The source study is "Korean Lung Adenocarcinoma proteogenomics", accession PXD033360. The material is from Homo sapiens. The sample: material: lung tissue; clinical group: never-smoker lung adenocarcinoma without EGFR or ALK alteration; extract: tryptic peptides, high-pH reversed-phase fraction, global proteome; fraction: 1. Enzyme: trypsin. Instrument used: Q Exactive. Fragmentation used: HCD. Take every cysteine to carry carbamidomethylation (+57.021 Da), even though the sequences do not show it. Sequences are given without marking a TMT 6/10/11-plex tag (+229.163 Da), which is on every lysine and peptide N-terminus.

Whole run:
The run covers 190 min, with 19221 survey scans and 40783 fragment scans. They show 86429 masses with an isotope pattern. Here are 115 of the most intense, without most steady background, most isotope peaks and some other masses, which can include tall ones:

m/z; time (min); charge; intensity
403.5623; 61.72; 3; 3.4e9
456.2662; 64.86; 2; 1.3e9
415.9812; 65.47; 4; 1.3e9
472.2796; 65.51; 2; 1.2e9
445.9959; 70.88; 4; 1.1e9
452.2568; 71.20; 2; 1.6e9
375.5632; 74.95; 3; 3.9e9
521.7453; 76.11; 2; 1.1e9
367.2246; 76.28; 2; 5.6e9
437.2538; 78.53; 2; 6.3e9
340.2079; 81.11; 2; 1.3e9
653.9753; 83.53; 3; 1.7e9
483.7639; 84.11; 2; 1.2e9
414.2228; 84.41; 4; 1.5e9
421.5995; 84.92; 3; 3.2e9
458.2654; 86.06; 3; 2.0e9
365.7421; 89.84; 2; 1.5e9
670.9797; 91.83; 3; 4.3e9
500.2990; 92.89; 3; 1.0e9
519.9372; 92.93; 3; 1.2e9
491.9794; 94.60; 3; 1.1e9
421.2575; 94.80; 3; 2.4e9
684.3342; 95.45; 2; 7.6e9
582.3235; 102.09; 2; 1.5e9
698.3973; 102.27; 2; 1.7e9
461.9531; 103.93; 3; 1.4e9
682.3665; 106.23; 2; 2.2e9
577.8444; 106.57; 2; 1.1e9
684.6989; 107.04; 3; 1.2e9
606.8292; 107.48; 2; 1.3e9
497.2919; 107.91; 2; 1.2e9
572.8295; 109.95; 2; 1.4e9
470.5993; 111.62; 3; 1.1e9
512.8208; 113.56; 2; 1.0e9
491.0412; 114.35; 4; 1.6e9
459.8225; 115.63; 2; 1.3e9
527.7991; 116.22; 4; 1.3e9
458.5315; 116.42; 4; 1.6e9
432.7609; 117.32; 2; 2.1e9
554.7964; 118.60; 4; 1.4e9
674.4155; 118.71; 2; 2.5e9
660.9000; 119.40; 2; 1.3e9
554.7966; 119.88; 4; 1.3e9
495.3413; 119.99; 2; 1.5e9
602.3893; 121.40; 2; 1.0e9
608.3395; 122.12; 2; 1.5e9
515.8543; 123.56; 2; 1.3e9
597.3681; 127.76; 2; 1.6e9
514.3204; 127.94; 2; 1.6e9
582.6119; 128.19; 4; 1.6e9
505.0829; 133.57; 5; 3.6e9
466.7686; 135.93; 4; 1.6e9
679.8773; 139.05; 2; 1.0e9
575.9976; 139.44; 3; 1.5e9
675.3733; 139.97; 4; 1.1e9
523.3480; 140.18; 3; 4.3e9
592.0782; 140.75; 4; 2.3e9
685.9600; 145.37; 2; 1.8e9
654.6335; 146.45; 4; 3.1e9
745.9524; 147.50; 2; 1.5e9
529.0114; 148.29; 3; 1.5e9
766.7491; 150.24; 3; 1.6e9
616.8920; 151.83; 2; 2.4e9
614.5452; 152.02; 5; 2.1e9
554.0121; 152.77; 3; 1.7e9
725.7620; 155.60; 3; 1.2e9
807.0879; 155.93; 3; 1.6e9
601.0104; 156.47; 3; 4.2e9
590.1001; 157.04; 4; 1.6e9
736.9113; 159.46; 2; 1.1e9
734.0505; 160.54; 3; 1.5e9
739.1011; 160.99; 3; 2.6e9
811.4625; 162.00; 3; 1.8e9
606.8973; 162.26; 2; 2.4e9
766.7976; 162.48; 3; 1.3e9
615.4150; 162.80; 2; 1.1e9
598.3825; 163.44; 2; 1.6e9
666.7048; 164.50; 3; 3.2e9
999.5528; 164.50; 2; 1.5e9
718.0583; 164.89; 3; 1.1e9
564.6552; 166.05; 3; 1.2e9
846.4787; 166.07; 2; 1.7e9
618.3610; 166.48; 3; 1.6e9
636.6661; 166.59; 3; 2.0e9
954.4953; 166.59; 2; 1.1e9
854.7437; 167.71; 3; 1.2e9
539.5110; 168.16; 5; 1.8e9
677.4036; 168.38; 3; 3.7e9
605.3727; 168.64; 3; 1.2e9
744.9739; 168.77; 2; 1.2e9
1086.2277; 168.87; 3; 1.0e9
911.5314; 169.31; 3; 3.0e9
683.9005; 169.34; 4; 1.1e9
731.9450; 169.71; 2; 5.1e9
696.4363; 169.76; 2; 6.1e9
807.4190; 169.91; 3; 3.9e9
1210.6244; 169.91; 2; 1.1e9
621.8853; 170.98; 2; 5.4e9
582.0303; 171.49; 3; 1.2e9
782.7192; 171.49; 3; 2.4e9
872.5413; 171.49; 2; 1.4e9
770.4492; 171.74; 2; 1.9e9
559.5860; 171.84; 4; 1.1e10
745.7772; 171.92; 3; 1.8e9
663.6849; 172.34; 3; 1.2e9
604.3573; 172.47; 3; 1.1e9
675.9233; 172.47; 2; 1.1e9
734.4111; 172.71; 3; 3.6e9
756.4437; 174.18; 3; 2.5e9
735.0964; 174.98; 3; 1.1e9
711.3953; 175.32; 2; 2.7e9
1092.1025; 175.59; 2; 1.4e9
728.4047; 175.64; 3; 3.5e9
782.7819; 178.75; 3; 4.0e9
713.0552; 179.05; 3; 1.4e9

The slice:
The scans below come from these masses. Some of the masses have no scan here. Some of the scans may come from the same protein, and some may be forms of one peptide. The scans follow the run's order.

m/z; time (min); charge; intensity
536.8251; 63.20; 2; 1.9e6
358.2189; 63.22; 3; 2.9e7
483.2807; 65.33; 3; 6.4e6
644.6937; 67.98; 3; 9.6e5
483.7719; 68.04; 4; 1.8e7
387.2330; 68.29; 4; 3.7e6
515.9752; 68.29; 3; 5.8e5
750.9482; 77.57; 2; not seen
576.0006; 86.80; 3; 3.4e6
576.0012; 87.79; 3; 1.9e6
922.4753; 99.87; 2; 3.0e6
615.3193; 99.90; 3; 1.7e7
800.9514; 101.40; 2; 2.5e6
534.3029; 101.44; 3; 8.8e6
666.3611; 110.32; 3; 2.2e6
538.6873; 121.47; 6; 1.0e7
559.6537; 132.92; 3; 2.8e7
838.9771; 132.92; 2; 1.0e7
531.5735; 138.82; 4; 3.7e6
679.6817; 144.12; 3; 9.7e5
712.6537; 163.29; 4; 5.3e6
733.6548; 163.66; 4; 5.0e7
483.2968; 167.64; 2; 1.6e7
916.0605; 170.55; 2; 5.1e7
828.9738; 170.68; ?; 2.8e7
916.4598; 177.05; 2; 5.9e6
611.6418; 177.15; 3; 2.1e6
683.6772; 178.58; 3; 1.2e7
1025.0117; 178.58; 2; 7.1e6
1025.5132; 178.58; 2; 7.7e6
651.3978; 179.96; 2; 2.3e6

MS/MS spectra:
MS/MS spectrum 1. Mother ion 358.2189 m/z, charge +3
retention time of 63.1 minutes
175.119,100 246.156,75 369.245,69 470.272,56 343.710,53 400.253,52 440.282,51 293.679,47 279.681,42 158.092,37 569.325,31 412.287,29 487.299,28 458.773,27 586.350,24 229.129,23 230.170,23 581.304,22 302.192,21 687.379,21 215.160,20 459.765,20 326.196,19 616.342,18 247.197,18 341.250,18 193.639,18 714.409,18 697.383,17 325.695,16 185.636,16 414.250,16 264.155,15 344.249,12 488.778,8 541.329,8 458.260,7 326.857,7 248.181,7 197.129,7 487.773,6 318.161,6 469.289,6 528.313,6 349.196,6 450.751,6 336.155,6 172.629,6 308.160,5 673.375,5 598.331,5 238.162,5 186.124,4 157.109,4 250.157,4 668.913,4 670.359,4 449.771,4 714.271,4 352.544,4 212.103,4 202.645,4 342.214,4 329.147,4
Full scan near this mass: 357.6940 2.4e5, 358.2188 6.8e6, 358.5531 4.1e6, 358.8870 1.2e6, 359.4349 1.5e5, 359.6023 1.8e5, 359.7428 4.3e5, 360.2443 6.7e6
Ion assignments:
175.119,y1 +R
246.156,y2 +A
487.299,y4 +QL
616.342,y5 +E
687.379,y6 +A
193.639,b1++ +R
586.350,b3 +AE
293.679,b3++
714.409,b4 +Q
414.250,b5++ +L
449.771,b6++ +A
157.109,y1-H2O
158.092,y1-NH3
229.129,y2-NH3
342.214,y3-NH3
469.289,y4-H2O
470.272,y4-NH3
598.331,y5-H2O
440.282,b2-NH3
569.325,b3-NH3
697.383,b4-NH3
349.196,b4-NH3++
352.544,precursor-NH3+++
329.147,internal AEQ
230.170,whole tag
Best candidate: RAEQLAR [98%]
From: Vacuolar protein sorting-associated protein 16 homolog (VPS16, Q9H269) (or a close relative)

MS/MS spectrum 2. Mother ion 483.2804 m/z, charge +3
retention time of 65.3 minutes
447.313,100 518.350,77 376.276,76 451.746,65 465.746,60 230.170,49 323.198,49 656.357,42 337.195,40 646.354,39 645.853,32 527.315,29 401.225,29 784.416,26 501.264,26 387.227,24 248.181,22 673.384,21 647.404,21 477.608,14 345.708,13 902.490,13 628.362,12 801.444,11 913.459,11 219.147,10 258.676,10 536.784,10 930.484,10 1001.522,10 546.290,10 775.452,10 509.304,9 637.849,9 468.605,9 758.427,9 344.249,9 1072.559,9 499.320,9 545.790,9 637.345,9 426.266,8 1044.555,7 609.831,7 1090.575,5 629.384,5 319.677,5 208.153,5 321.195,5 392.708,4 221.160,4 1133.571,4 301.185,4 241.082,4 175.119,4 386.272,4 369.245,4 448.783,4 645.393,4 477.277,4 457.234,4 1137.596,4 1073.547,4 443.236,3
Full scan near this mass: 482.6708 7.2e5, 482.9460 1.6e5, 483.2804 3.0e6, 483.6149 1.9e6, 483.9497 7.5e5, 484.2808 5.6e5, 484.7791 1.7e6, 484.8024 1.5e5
Ion assignments:
376.276,y1 +K
447.313,y2 +A
518.350,y3 +A
775.452,y5 +QE
386.272,b1 +R
673.384,b4 +GTE
337.195,b4++
801.444,b5 +Q
401.225,b5++
930.484,b6 +E
465.746,b6++
1001.522,b7 +A
501.264,b7++
1072.559,b8 +A
536.784,b8++
629.384,y4-H2O
758.427,y5-NH3
1044.555,y8-H2O
426.266,b2-NH3
527.315,b3-NH3
656.357,b4-NH3
784.416,b5-NH3
392.708,b5-NH3++
913.459,b6-NH3
457.234,b6-NH3++
645.393,a4
902.490,a6
477.277,precursor-H2O+++
477.608,precursor-NH3+++
230.170,whole tag
Best candidate: RGTEQEAAK [99%]
From: Thyroid hormone receptor-associated protein 3 (THRAP3, Q9Y2W1)

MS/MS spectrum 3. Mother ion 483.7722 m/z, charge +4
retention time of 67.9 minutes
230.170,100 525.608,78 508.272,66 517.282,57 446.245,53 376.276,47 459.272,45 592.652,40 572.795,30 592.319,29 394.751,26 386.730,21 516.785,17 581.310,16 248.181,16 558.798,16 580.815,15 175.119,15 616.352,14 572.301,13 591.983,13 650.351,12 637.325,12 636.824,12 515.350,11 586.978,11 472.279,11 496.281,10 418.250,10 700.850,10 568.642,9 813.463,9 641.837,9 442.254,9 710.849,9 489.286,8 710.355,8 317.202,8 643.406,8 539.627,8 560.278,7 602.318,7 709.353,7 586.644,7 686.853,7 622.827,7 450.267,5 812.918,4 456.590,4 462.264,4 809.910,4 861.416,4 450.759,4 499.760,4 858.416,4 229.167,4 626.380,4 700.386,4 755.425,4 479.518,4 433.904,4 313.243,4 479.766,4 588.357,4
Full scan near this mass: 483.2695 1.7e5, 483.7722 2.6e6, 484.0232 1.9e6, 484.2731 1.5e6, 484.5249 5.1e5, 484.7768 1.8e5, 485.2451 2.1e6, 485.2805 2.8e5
Ion assignments:
376.276,y1 +K
394.751,y4++ +QQR
459.272,y5++ +E
516.785,y6++ +D
580.815,y7++ +Q
496.281,y10+++ +AVR
317.202,b1 +S
446.245,b2 +E
517.282,b3 +A
616.352,b4 +V
386.730,b5++ +R
450.759,b6++ +Q
508.272,b7++ +D
572.795,b8++ +E
636.824,b9++ +Q
700.850,b10++ +Q
515.350,y2-NH3
643.406,y3-NH3
450.267,y5-H2O++
572.301,y7-NH3++
650.351,y8-NH3++
755.425,b5-NH3
499.760,b7-NH3++
418.250,a2
489.286,a3
588.357,a4
479.518,precursor-NH3++++
230.170,whole tag
479.766,precursor-NH3++++ 13C
637.325,b9++ 13C
Best candidate: SEAVRQDEQQRK [99%]
From: Ribosome-binding protein 1 (RRBP1, Q9P2E9)

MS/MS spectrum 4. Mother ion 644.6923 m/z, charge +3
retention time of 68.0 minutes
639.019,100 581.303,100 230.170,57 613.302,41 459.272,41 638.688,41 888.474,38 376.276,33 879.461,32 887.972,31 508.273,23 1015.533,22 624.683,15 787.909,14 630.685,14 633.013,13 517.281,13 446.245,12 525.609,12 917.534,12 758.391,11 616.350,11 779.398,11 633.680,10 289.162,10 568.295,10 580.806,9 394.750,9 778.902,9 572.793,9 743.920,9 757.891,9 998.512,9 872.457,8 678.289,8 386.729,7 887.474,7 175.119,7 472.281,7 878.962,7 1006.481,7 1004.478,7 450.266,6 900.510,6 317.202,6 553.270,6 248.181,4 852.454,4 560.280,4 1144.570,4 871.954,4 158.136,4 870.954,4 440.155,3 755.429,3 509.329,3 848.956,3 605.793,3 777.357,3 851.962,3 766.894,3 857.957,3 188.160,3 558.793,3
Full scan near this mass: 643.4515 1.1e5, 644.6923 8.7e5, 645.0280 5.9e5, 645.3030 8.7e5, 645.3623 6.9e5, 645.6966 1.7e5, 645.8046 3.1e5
Same neutral mass as scan 3, in a different charge state and at about the same time. The peaks in common include that scan's b3, b4, b5++, b7++, b8++, y1, y4++ and y5++.
Ion assignments:
376.276,y1 +K
394.750,y4++ +QQR
917.534,y5 +E
459.272,y5++
743.920,y10++
317.202,b1 +S
446.245,b2 +E
517.281,b3 +A
616.350,b4 +V
386.729,b5++ +R
900.510,b6 +Q
1015.533,b7 +D
508.273,b7++
1144.570,b8 +E
572.793,b8++
778.902,b11++ +QQR
450.266,y5-H2O++
755.429,b5-NH3
998.512,b7-NH3
638.688,precursor-H2O+++
639.019,precursor-NH3+++
230.170,whole tag
779.398,b11++ 13C
Best candidate: SEAVRQDEQQRK [99%]
From: Ribosome-binding protein 1 (RRBP1, Q9P2E9)

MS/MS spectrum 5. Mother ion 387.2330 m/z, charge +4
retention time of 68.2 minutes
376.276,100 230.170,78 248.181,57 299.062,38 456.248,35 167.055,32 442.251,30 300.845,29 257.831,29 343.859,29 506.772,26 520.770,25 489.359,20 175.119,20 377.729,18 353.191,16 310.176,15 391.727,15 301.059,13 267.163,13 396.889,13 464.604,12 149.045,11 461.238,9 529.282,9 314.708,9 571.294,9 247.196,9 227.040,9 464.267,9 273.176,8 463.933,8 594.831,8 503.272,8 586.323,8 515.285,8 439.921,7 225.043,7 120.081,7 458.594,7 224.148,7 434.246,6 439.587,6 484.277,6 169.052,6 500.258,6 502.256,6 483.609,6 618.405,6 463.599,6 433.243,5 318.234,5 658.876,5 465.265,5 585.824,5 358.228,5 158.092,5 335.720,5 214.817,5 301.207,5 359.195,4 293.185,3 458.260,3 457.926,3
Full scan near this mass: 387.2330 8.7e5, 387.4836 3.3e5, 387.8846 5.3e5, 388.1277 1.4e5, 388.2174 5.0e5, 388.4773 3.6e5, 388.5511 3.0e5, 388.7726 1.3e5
Ion assignments:
376.276,y1 +K
489.359,y2 +L
618.405,y3 +E
358.228,b1 +Q
335.720,b3++ +RR
224.148,b3+++
267.163,b4+++ +E
310.176,b5+++ +E
529.282,b6++ +E
353.191,b6+++
585.824,b7++ +L
391.727,b4-NH3++
456.248,b5-NH3++
520.770,b6-NH3++
442.251,internal RRE
571.294,internal RREE
230.170,whole tag
Best candidate: QRREEELK [98%]
From: PSME3-interacting protein (PSME3IP1, Q9GZU8)

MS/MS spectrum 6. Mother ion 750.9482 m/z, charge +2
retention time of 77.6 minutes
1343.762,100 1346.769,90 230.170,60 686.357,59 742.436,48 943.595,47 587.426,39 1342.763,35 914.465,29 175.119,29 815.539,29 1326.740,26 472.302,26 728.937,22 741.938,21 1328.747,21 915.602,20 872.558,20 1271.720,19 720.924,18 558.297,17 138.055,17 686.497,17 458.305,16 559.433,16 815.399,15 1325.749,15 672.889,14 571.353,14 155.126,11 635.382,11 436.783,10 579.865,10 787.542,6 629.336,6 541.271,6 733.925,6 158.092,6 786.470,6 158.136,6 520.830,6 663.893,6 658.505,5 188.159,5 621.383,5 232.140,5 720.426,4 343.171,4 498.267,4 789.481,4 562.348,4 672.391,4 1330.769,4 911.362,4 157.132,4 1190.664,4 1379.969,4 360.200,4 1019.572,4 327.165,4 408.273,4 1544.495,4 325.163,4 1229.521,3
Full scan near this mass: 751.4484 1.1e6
Ion assignments:
175.119,y1 +R
232.140,y2 +G
360.200,y3 +Q
558.297,y5 +PT
629.336,y6 +A
686.357,y7 +G
815.399,y8 +E
914.465,y9 +V
587.426,b1 +K
686.497,b2 +V
815.539,b3 +E
872.558,b4 +G
943.595,b5 +A
472.302,b5++
520.830,b6++ +P
571.353,b7++ +T
635.382,b8++ +Q
663.893,b9++ +G
158.092,y1-NH3
343.171,y3-NH3
541.271,y5-NH3
562.348,b7-H2O++
559.433,a1
658.505,a2
787.542,a3
915.602,a5
741.938,precursor-H2O++
742.436,precursor-NH3++
327.165,internal PTQ
230.170,whole tag
Best candidate: KVEGAPTQGR [99%]
From: Ribosome-binding protein 1 (RRBP1, Q9P2E9)

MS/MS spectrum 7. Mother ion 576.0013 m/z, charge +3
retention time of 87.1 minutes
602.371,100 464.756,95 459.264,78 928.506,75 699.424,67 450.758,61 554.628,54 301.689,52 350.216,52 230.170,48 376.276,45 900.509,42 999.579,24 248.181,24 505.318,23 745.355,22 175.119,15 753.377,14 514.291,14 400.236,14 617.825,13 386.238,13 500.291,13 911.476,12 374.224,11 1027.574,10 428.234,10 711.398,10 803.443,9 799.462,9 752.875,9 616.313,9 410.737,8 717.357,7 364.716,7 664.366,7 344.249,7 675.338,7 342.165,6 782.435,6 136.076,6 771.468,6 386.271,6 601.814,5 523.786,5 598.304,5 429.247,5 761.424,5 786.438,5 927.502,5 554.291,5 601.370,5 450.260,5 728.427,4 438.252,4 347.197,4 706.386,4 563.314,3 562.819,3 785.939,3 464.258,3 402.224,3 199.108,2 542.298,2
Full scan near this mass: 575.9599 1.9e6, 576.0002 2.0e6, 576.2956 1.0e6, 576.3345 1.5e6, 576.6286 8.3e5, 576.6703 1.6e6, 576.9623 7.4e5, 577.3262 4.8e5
Ion assignments:
376.276,y1 +K
505.318,y2 +E
602.371,y3 +P
301.689,y3++
699.424,y4 +P
350.216,y4++
386.271,b1 +R
728.427,b5
364.716,b5++
799.462,b6 +A
400.236,b6++
928.506,b7 +E
464.756,b7++
1027.574,b8 +V
514.291,b8++
562.819,b9++ +P
711.398,b5-NH3
782.435,b6-NH3
911.476,b7-NH3
771.468,a6
900.509,a7
999.579,a8
230.170,whole tag
Best candidate: RP[Oxidation]GTAAEVPPEK [70%]
From: Adipocyte enhancer-binding protein 1 (AEBP1, Q8IUX7), if the peptide is right

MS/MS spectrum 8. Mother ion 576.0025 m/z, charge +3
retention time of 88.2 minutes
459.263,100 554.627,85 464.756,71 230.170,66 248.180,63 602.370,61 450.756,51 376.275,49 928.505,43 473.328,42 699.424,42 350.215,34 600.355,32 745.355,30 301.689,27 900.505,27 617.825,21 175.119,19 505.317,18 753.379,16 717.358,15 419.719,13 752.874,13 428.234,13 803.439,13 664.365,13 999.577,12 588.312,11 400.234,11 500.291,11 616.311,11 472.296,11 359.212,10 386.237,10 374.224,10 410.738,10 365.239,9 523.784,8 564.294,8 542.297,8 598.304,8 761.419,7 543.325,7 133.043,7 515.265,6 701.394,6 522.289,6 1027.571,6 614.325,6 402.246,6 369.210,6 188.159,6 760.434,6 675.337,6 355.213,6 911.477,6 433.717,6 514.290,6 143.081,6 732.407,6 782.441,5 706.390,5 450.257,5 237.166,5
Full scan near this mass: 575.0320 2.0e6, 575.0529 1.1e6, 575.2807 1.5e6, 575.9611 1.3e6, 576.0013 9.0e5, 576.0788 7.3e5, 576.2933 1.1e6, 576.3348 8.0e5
Ion assignments:
376.275,y1 +K
505.317,y2 +E
602.370,y3 +P
301.689,y3++
699.424,y4 +P
350.215,y4++
400.234,b6++
928.505,b7 +E
464.756,b7++
1027.571,b8 +V
514.290,b8++
782.441,b6-NH3
911.477,b7-NH3
900.505,a7
999.577,a8
230.170,whole tag
Best candidate: RP[Oxidation]GTAAEVPPEK [70%]
From: Adipocyte enhancer-binding protein 1 (AEBP1, Q8IUX7), if the peptide is right

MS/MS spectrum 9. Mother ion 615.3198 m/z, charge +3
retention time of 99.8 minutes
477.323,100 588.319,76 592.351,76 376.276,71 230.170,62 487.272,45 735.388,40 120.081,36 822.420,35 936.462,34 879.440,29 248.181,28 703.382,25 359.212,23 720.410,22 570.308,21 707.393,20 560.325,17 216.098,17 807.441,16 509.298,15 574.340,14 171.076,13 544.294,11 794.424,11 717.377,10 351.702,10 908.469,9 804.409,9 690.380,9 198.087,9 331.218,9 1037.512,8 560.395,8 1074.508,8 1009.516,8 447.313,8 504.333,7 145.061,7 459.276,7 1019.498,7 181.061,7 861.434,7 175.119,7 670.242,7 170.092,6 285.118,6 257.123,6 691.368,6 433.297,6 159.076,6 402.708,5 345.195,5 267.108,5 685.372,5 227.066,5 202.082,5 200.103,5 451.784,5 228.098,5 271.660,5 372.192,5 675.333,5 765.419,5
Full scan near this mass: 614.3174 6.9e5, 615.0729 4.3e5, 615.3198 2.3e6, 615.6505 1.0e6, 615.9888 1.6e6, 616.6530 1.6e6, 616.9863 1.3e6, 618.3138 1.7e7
Ion assignments:
376.276,y1 +K
477.323,y2 +T
592.351,y3 +D
720.410,y4 +Q
807.441,y5 +S
359.212,b1 +E
487.272,b2 +Q
588.319,b3 +T
735.388,b4 +F
822.420,b5 +S
879.440,b6 +G
936.462,b7 +G
1037.512,b8 +T
574.340,y3-H2O
703.382,y4-NH3
351.702,y4-H2O++
570.308,b3-H2O
717.377,b4-H2O
804.409,b5-H2O
861.434,b6-H2O
1019.498,b8-H2O
331.218,a1
459.276,a2
560.325,a3
707.393,a4
794.424,a5
908.469,a7
1009.516,a8
145.061,internal SG
159.076,internal GT
198.087,internal SQ-H2O
202.082,internal SGG
216.098,internal SQ
120.081,immonium F
230.170,whole tag
Best candidate: EQTFSGGTSQDTK [99%]
From: Thyroid hormone receptor-associated protein 3 (THRAP3, Q9Y2W1)

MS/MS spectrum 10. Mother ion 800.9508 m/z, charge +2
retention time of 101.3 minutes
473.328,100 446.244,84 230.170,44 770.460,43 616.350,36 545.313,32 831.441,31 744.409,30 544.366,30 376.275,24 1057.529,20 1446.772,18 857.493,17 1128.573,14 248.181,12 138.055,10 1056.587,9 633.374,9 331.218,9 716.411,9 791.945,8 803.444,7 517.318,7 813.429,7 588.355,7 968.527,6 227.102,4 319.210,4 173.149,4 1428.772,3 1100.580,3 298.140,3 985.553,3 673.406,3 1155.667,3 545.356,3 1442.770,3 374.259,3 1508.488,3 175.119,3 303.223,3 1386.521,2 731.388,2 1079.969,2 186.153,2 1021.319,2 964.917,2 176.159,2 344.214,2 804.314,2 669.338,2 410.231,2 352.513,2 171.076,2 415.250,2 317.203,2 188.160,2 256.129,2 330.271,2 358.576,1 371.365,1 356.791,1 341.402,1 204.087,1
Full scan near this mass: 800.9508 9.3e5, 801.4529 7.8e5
Ion assignments:
376.275,y1 +K
473.328,y2 +P
544.366,y3 +A
673.406,y4 +E
770.460,y5 +P
857.493,y6 +S
985.553,y7 +Q
1056.587,y8 +A
1155.667,y9 +V
331.218,b1 +T
446.244,b2 +D
545.313,b3 +V
616.350,b4 +A
744.409,b5 +Q
831.441,b6 +S
1057.529,b8 +PE
1128.573,b9 +A
968.527,y7-NH3
813.429,b6-H2O
303.223,a1
517.318,a3
588.355,a4
716.411,a5
803.444,a6
1100.580,a9
791.945,precursor-H2O++
227.102,internal PE
298.140,internal PEA
230.170,whole tag
Best candidate: TDVAQSPEAPK [99%]
From: Ribosome-binding protein 1 (RRBP1, Q9P2E9)

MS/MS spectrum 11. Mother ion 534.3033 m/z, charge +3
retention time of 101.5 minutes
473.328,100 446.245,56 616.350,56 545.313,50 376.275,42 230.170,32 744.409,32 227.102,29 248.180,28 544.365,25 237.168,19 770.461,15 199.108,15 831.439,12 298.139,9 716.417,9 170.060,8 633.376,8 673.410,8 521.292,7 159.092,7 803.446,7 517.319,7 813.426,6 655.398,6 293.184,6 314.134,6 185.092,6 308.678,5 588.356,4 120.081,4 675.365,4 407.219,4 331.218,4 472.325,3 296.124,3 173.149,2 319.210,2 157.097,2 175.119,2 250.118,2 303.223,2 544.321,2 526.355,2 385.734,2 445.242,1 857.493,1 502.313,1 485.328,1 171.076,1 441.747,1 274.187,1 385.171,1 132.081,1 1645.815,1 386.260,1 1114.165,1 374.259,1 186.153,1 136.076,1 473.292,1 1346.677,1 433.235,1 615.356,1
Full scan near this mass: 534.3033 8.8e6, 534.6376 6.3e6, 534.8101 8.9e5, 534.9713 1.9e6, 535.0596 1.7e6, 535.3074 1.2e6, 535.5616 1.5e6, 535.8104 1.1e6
The same neutral mass as scan 10, in a different charge state and at about the same time. Recurring here: that scan's b5, b6, y1, y2, y3, y4, y5 and y6.
Ion assignments:
376.275,y1 +K
473.328,y2 +P
237.168,y2++
544.365,y3 +A
673.410,y4 +E
770.461,y5 +P
385.734,y5++
857.493,y6 +S
331.218,b1 +T
446.245,b2 +D
545.313,b3 +V
616.350,b4 +A
744.409,b5 +Q
831.439,b6 +S
526.355,y3-H2O
655.398,y4-H2O
813.426,b6-H2O
303.223,a1
517.319,a3
588.356,a4
716.417,a5
803.446,a6
157.097,internal SP-CO
185.092,internal SP
199.108,internal PE-CO
227.102,internal PE
296.124,internal SPE-H2O
298.139,internal PEA
314.134,internal SPE
385.171,internal SPEA
230.170,whole tag
Best candidate: TDVAQSPEAPK [99%]
From: Ribosome-binding protein 1 (RRBP1, Q9P2E9)

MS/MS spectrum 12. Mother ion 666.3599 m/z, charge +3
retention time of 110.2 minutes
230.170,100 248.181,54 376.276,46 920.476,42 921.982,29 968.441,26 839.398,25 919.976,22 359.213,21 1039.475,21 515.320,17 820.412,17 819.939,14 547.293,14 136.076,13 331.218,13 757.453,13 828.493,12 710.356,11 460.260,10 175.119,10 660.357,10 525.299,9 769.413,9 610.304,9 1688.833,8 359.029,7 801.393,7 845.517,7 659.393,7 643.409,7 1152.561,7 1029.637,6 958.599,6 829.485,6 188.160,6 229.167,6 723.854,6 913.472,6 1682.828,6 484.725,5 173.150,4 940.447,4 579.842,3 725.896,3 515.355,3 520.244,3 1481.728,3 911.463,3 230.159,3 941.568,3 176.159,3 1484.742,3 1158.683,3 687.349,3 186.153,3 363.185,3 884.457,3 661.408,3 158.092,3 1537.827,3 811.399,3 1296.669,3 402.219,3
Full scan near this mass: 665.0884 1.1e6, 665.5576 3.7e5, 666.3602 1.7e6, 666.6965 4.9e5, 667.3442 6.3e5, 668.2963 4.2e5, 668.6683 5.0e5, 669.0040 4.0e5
Ion assignments:
376.276,y1 +K
845.517,y5
958.599,y6 +L
1029.637,y7 +A
515.320,y7++
1158.683,y8 +E
579.842,y8++
725.896,y10++ +YE
1537.827,y11 +S
769.413,y11++
819.939,y12++ +T
359.213,b1 +E
460.260,b2 +T
547.293,b3 +S
710.356,b4 +Y
839.398,b5 +E
968.441,b6 +E
1039.475,b7 +A
1152.561,b8 +L
811.399,b12++
515.355,y2-NH3
643.409,y3-NH3
757.453,y4-NH3
828.493,y5-NH3
941.568,y6-NH3
331.218,a1
940.447,a6
660.357,precursor-H2O+++
136.076,immonium Y
230.170,whole tag
Best candidate: ETSYEEALANQRK [99%]
From: Ribosome-binding protein 1 (RRBP1, Q9P2E9)

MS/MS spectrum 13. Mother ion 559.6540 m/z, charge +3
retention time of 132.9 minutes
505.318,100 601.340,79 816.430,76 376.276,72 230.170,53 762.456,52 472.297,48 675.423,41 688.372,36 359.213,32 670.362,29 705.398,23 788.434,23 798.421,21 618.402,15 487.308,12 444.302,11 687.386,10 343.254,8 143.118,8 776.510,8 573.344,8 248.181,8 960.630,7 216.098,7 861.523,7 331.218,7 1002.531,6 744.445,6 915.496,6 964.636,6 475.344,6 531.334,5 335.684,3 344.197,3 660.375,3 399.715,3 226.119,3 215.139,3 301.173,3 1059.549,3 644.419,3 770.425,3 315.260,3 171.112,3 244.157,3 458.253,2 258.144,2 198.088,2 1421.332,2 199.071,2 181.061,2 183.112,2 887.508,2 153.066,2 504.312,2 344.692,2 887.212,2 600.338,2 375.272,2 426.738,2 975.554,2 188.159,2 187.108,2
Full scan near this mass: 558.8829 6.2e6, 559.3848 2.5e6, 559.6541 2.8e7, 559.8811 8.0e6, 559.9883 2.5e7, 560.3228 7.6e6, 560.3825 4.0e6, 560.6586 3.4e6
Ion assignments:
376.276,y1 +K
505.318,y2 +E
618.402,y3 +L
675.423,y4 +G
762.456,y5 +S
861.523,y6 +V
359.213,b1 +E
472.297,b2 +L
601.340,b3 +E
688.372,b4 +S
816.430,b5 +Q
915.496,b6 +V
1002.531,b7 +S
1059.549,b8 +G
487.308,y2-H2O
244.157,y2-H2O++
744.445,y5-H2O
670.362,b4-H2O
798.421,b5-H2O
331.218,a1
444.302,a2
573.344,a3
660.375,a4
788.434,a5
887.508,a6
143.118,internal GL-CO
171.112,internal GL
187.108,internal VS
198.088,internal SQ-H2O
216.098,internal SQ
258.144,internal SGL
230.170,whole tag
Best candidate: ELESQVSGLEK [99%]
From: Ribosome-binding protein 1 (RRBP1, Q9P2E9)

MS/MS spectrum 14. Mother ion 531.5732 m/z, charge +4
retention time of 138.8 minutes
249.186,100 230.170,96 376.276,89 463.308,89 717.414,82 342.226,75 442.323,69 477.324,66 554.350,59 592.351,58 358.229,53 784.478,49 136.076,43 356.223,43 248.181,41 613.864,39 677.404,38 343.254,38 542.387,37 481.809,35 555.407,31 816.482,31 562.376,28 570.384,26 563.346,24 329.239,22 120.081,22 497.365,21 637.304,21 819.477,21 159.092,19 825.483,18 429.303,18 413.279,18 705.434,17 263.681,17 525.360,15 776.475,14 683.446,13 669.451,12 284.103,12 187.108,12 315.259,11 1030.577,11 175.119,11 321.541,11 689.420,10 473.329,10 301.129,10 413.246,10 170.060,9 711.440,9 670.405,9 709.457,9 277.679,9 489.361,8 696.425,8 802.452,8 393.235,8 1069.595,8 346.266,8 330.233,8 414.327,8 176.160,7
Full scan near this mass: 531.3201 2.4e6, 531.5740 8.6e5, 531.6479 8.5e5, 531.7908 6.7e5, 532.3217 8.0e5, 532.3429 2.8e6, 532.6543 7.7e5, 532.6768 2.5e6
Ion assignments:
376.276,y1 +K
473.329,y2 +P
570.384,y3 +P
413.279,y5++ +VR
481.809,y6++ +H
321.541,y6+++
613.864,y8++ +TY
670.405,y9++ +L
343.254,b1 +L
442.323,b2 +V
555.407,b3 +I
669.451,b4 +N
784.478,b5 +D
709.457,y4-NH3
315.259,a1
414.327,a2
393.235,internal HVR
136.076,immonium Y
230.170,whole tag
Best candidate: LVINDLTYHVRPPK [99%]
From: Calcium uniporter protein, mitochondrial (MCU, Q8NE86)

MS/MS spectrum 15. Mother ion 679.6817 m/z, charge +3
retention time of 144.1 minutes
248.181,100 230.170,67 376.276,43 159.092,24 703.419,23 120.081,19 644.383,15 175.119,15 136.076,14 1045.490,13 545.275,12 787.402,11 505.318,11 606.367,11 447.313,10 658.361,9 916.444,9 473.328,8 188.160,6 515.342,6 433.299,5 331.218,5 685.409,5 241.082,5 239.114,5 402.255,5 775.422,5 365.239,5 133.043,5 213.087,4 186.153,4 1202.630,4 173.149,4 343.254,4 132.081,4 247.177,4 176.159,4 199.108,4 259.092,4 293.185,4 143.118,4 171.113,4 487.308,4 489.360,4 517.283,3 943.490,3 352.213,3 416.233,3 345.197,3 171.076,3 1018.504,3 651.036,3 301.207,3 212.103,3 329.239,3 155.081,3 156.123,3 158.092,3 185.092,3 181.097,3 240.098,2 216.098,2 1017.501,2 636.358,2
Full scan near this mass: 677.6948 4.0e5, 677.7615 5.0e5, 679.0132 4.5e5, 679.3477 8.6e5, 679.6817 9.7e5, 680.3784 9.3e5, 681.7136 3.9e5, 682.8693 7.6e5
Ion assignments:
376.276,y1 +K
505.318,y2 +E
606.367,y3 +T
703.419,y4 +P
352.213,y4++
416.233,b2 +GE
545.275,b3 +E
658.361,b4 +L
787.402,b5 +E
916.444,b6 +E
1045.490,b7 +E
487.308,y2-H2O
685.409,y4-H2O
517.283,a3
159.092,immonium W
230.170,whole tag
Best candidate: GEELEEEWTPTEK with an M+2 precursor [99%]
From: Adipocyte enhancer-binding protein 1 (AEBP1, Q8IUX7)

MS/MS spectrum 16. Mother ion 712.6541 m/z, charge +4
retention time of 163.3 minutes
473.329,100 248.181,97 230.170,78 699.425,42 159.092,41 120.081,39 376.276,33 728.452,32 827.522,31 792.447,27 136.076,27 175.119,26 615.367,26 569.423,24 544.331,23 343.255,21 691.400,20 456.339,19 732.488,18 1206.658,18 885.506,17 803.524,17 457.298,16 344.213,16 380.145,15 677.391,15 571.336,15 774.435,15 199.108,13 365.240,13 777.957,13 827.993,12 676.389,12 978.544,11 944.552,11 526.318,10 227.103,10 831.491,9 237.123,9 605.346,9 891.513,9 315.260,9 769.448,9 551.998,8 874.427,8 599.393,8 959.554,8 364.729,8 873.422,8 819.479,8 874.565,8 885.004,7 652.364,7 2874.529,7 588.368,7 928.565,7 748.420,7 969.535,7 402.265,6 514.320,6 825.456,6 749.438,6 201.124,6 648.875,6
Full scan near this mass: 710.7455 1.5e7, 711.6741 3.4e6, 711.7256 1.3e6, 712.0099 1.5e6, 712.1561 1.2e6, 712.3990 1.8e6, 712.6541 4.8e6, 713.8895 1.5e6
Ion assignments:
175.119,y1 +R
571.336,y4 +PLW
599.393,y7++ +KIR
777.957,y11++
551.998,y12+++ +V
885.004,y13++ +D
652.364,y14+++ +W
344.213,b1 +N
457.298,b2 +I
544.331,b3 +S
691.400,b4 +F
792.447,b5 +T
891.513,b6 +V
769.448,y11-NH3++
969.535,y14-NH3++
526.318,b3-H2O
774.435,b5-H2O
120.081,immonium F
159.092,immonium W
230.170,whole tag
885.506,y13++ 13C
Best candidate: NISFTVWDVGGQDKIRPLWR with an M+2 precursor [99%]
From: ADP-ribosylation factor 1 (ARF1, P84077) (or a close relative)

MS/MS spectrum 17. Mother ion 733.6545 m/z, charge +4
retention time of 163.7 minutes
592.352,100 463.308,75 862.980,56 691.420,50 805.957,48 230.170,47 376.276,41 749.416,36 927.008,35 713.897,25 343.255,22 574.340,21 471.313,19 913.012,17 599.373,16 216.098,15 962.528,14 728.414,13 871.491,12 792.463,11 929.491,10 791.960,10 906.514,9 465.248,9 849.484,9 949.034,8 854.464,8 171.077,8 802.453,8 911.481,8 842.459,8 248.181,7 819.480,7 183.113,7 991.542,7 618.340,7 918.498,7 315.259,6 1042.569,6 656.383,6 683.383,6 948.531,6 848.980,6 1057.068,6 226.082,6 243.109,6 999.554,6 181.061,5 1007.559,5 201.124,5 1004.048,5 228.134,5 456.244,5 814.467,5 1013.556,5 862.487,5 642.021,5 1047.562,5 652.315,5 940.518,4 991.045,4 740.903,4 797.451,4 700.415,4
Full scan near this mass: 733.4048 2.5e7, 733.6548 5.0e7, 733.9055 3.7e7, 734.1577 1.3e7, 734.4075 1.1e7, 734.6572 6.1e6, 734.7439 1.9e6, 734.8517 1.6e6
Ion assignments:
376.276,y1 +K
463.308,y2 +S
592.352,y3 +E
691.420,y4 +V
819.480,y5 +Q
906.514,y6 +S
1007.559,y7 +T
343.255,b1 +L
471.313,b2 +Q
599.373,b3 +Q
728.414,b4 +E
842.459,b5 +N
929.491,b6 +S
1042.569,b7 +I
656.383,b9++ +LR
713.897,b10++ +D
749.416,b11++ +A
805.957,b12++ +L
862.980,b13++ +N
927.008,b14++ +Q
962.528,b15++ +A
574.340,y3-H2O
802.453,y5-NH3
911.481,b6-H2O
740.903,b11-NH3++
797.451,b12-NH3++
854.464,b13-NH3++
918.498,b14-NH3++
1004.048,b16-H2O++
1047.562,b17-H2O++
315.259,a1
700.415,a4
814.467,a5
183.113,internal SI-H2O
201.124,internal SI
216.098,internal SQ
228.134,internal LN
243.109,internal NQ
230.170,whole tag
Best candidate: LQQENSILRDALNQATSQVESK with an M+1 precursor [99%]
From: Ribosome-binding protein 1 (RRBP1, Q9P2E9)

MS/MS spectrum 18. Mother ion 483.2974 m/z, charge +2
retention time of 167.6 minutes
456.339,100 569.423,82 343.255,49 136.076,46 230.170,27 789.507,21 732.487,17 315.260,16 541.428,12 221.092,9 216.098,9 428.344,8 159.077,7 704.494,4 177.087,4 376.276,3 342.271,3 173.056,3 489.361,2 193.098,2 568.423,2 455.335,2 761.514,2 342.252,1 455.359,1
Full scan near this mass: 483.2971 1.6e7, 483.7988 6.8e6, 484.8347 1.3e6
Ion assignments:
177.087,y2 +AS
343.255,b1 +L
456.339,b2 +L
569.423,b3 +I
732.487,b4 +Y
789.507,b5 +G
159.077,y2-H2O
216.098,y3-H2O
315.260,a1
428.344,a2
541.428,a3
704.494,a4
761.514,a5
193.098,internal YG-CO
221.092,internal YG
136.076,immonium Y
230.170,whole tag
Best candidate: LLIYGAS [95%]
From: Immunoglobulin kappa variable 3D-7 (IGKV3D-7, A0A0C4DH55) (or a close relative)

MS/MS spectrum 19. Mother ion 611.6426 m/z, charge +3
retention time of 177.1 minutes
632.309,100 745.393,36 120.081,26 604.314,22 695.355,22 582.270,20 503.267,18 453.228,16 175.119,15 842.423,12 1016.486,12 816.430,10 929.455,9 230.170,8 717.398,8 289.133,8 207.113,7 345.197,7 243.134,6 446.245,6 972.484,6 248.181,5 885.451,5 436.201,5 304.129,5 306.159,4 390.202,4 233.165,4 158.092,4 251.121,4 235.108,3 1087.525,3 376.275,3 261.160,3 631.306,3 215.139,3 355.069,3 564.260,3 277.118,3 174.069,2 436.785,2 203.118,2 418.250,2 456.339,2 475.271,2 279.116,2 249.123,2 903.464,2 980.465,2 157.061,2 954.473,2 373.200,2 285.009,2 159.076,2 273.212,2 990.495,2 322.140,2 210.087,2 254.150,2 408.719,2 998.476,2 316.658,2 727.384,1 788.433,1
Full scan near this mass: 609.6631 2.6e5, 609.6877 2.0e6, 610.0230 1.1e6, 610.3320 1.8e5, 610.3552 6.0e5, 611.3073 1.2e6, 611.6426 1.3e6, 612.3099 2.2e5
Ion assignments:
175.119,y1 +R
306.159,y2 +M
453.228,y3 +F
582.270,y4 +E
695.355,y5 +L
842.423,y6 +F
929.455,y7 +S
1016.486,y8 +S
1087.525,y9 +A
345.197,b1 +D
446.245,b2 +T
503.267,b3 +G
632.309,b4 +E
745.393,b5 +L
816.430,b6 +A
903.464,b7 +S
990.495,b8 +S
158.092,y1-NH3
289.133,y2-NH3
436.201,y3-NH3
564.260,y4-H2O
998.476,y8-H2O
727.384,b5-H2O
885.451,b7-H2O
972.484,b8-H2O
418.250,a2
475.271,a3
604.314,a4
717.398,a5
788.433,a6
159.076,internal TG
207.113,internal SF-CO
215.139,internal EL-CO
233.165,internal FL-CO
235.108,internal SF
243.134,internal EL
249.123,internal EF-CO
251.121,internal FM-CO
261.160,internal FL
277.118,internal EF
279.116,internal FM
304.129,internal SSF-H2O
322.140,internal SSF
390.202,internal FLE
120.081,immonium F
230.170,whole tag
Best candidate: DTGELASSFLEFMR with an M+1 precursor [99%]
From: Protein virilizer homolog (VIRMA, Q69YN4)

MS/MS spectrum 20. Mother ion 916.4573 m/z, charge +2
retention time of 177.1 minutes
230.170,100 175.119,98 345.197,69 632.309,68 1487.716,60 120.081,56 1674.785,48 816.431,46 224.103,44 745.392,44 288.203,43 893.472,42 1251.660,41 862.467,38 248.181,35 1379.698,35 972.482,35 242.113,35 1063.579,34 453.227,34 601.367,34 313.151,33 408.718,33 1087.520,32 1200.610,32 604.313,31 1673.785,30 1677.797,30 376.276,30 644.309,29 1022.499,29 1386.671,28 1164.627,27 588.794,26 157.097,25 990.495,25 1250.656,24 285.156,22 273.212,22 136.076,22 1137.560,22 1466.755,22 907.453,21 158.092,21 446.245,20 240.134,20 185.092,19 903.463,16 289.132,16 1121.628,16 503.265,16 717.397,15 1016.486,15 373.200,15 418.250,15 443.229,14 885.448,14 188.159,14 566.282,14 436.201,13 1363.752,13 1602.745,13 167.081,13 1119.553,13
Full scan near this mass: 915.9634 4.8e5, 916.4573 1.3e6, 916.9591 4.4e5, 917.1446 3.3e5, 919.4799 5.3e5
Ion assignments:
175.119,y1 +R
453.227,y3 +FM
1016.486,y8
1087.520,y9 +A
1200.610,y10 +L
1386.671,y12 +GE
1487.716,y13 +T
345.197,b1 +D
446.245,b2 +T
503.265,b3 +G
632.309,b4 +E
745.392,b5 +L
816.431,b6 +A
903.463,b7 +S
990.495,b8 +S
1137.560,b9 +F
1250.656,b10 +L
1379.698,b11 +E
158.092,y1-NH3
289.132,y2-NH3
436.201,y3-NH3
885.448,b7-H2O
972.482,b8-H2O
1119.553,b9-H2O
418.250,a2
604.313,a4
717.397,a5
907.453,precursor-H2O++
120.081,immonium F
230.170,whole tag
Best candidate: DTGELASSFLEFMR [99%]
From: Protein virilizer homolog (VIRMA, Q69YN4)
Probable second peptide in the scan: FWLADCHQVLETVGLATQLYR (3+, m/z 917.15): b5 862.467, b6 1022.499, y10 1121.628, y12 1363.752

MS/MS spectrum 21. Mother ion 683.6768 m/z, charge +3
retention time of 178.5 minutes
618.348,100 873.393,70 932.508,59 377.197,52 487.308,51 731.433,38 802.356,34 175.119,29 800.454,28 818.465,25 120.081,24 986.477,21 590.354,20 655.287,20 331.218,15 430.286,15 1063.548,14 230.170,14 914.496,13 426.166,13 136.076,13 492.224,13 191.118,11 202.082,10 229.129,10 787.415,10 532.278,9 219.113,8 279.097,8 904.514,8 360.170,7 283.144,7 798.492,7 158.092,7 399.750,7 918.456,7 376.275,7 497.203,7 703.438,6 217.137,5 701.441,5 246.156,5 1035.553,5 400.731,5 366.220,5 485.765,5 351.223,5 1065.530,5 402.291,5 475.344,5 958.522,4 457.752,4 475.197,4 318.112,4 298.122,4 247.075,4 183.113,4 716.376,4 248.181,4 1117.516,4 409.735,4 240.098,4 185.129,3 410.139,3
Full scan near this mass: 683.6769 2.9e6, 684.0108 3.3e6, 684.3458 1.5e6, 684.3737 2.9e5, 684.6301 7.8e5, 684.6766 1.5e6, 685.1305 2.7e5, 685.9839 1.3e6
Ion assignments:
175.119,y1 +R
246.156,y2 +A
377.197,y3 +M
492.224,y4 +D
655.287,y5 +Y
802.356,y6 +F
873.393,y7 +A
986.477,y8 +I
1117.516,y9 +M
331.218,b1 +T
430.286,b2 +V
487.308,b3 +G
618.348,b4 +M
731.433,b5 +L
818.465,b6 +S
932.508,b7 +N
1063.548,b8 +M
158.092,y1-NH3
229.129,y2-NH3
360.170,y3-NH3
475.197,y4-NH3
800.454,b6-H2O
914.496,b7-H2O
402.291,a2
590.354,a4
703.438,a5
904.514,a7
1035.553,a8
185.129,internal IA
191.118,internal AF-CO
202.082,internal SN
219.113,internal AF
247.075,internal DM
279.097,internal YD
318.112,internal DMA
410.139,internal YDM
426.166,internal FYD
497.203,internal AFYD
120.081,immonium F
136.076,immonium Y
230.170,whole tag
Best candidate: TVGMLSNMIAFYDMAR [99%]
From: V-type proton ATPase catalytic subunit A (ATP6V1A, P38606)

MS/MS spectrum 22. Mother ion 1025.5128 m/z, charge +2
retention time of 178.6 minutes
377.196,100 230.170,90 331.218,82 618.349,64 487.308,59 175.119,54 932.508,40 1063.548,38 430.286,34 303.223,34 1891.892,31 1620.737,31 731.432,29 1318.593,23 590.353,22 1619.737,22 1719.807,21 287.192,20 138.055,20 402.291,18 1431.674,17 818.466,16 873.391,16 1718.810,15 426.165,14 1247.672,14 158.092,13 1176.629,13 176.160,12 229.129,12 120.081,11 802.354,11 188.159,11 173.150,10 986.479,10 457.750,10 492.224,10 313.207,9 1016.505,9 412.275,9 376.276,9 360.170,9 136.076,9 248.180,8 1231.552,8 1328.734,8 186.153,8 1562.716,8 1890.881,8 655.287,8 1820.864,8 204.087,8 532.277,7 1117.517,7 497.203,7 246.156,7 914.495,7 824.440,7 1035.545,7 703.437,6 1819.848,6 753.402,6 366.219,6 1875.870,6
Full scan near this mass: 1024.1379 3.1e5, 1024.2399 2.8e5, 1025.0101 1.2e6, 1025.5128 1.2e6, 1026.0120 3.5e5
Ion assignments:
175.119,y1 +R
246.156,y2 +A
377.196,y3 +M
492.224,y4 +D
655.287,y5 +Y
802.354,y6 +F
873.391,y7 +A
986.479,y8 +I
1117.517,y9 +M
1231.552,y10 +N
1318.593,y11 +S
1431.674,y12 +L
1562.716,y13 +M
1619.737,y14 +G
1718.810,y15 +V
331.218,b1 +T
430.286,b2 +V
487.308,b3 +G
618.349,b4 +M
731.432,b5 +L
818.466,b6 +S
932.508,b7 +N
1063.548,b8 +M
1176.629,b9 +I
1247.672,b10 +A
158.092,y1-NH3
229.129,y2-NH3
360.170,y3-NH3
412.275,b2-H2O
914.495,b7-H2O
303.223,a1
402.291,a2
590.353,a4
703.437,a5
1016.505,precursor-NH3++
426.165,internal FYD
497.203,internal AFYD
120.081,immonium F
136.076,immonium Y
230.170,whole tag
1620.737,y14 13C
1719.807,y15 13C
Best candidate: TVGMLSNMIAFYDMAR with an M+1 precursor [99%]
From: V-type proton ATPase catalytic subunit A (ATP6V1A, P38606)

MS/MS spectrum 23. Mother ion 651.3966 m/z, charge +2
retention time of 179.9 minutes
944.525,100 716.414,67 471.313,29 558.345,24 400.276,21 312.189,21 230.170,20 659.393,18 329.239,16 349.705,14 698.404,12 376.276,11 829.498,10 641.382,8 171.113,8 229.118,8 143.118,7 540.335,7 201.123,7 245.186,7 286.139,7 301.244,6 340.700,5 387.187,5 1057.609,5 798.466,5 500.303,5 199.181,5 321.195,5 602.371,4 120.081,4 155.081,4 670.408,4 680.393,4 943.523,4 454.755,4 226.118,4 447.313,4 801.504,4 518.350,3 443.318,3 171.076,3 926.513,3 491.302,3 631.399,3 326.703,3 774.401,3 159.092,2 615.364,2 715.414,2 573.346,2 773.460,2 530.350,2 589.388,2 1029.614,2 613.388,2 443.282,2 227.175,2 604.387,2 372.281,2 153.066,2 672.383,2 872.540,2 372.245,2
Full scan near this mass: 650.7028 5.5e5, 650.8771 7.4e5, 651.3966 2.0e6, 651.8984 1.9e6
Ion assignments:
245.186,y2 +LL
329.239,b1 +V
400.276,b2 +A
471.313,b3 +A
558.345,b4 +S
659.393,b5 +T
716.414,b6 +G
829.498,b7 +I
944.525,b8 +D
1057.609,b9 +L
227.175,y2-H2O
540.335,b4-H2O
641.382,b5-H2O
698.404,b6-H2O
926.513,b8-H2O
301.244,a1
372.281,a2
443.318,a3
530.350,a4
631.399,a5
801.504,a7
1029.614,a9
143.118,internal GI-CO
171.113,internal GI
201.123,internal ID-CO
229.118,internal ID
286.139,internal GID
387.187,internal TGID
230.170,whole tag
Best candidate: VAASTGIDLLL [99%]
From: Calcium uniporter protein, mitochondrial (MCU, Q8NE86)

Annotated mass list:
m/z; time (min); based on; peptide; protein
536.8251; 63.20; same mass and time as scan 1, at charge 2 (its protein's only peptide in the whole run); RAEQLAR; VPS16 (or a close relative) (rests on one peptide)
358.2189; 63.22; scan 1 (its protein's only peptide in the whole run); RAEQLAR; VPS16 (or a close relative) (rests on one peptide)
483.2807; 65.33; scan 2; RGTEQEAAK; THRAP3
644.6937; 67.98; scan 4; SEAVRQDEQQRK; RRBP1
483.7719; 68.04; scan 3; SEAVRQDEQQRK; RRBP1
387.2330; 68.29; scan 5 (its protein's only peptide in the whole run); QRREEELK; PSME3IP1 (rests on one peptide)
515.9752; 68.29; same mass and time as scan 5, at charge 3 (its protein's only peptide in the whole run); QRREEELK; PSME3IP1 (rests on one peptide)
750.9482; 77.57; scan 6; KVEGAPTQGR; RRBP1
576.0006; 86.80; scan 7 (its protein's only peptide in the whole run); RP[Oxidation]GTAAEVPPEK (uncertain); AEBP1, if the peptide is right (rests on one peptide)
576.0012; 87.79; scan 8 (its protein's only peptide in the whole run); RP[Oxidation]GTAAEVPPEK (uncertain); AEBP1, if the peptide is right (rests on one peptide)
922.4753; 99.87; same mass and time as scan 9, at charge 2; EQTFSGGTSQDTK; THRAP3
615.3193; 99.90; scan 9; EQTFSGGTSQDTK; THRAP3
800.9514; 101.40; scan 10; TDVAQSPEAPK; RRBP1
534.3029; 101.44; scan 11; TDVAQSPEAPK; RRBP1
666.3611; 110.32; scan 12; ETSYEEALANQRK; RRBP1
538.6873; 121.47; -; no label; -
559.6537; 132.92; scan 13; ELESQVSGLEK; RRBP1
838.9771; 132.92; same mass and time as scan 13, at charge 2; ELESQVSGLEK; RRBP1
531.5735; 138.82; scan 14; LVINDLTYHVRPPK; MCU
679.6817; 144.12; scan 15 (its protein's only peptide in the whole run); GEELEEEWTPTEK with an M+2 precursor; AEBP1 (rests on one peptide)
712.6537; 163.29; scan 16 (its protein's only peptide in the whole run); NISFTVWDVGGQDKIRPLWR with an M+2 precursor; ARF1 (or a close relative) (rests on one peptide)
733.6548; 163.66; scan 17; LQQENSILRDALNQATSQVESK with an M+1 precursor; RRBP1
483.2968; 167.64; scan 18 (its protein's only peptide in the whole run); LLIYGAS; IGKV3D-7 (or a close relative) (rests on one peptide)
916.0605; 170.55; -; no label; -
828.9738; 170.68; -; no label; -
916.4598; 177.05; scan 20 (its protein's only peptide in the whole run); DTGELASSFLEFMR; VIRMA (rests on one peptide)
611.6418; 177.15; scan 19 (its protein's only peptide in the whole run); DTGELASSFLEFMR with an M+1 precursor; VIRMA (rests on one peptide)
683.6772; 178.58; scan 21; TVGMLSNMIAFYDMAR; ATP6V1A
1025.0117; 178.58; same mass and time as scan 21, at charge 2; TVGMLSNMIAFYDMAR; ATP6V1A
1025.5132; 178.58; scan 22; TVGMLSNMIAFYDMAR with an M+1 precursor; ATP6V1A
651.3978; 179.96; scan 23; VAASTGIDLLL; MCU

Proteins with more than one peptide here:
- Scans 2 and 9: 2 peptides of Thyroid hormone receptor-associated protein 3 (THRAP3, Q9Y2W1). These scans cover residues 203-215 and 660-668 of its 955 residues.
- Scans 3, 4, 6, 10, 11, 12, 13 and 17: 6 peptides of Ribosome-binding protein 1 (RRBP1, Q9P2E9). These scans cover residues 35-47, 281-290, 610-620, 798-819, 842-853 and 991-1001 of its 1410 residues.
- Scans 14 and 23: 2 peptides of Calcium uniporter protein, mitochondrial (MCU, Q8NE86). These scans cover residues 135-145 and 151-164 of its 351 residues.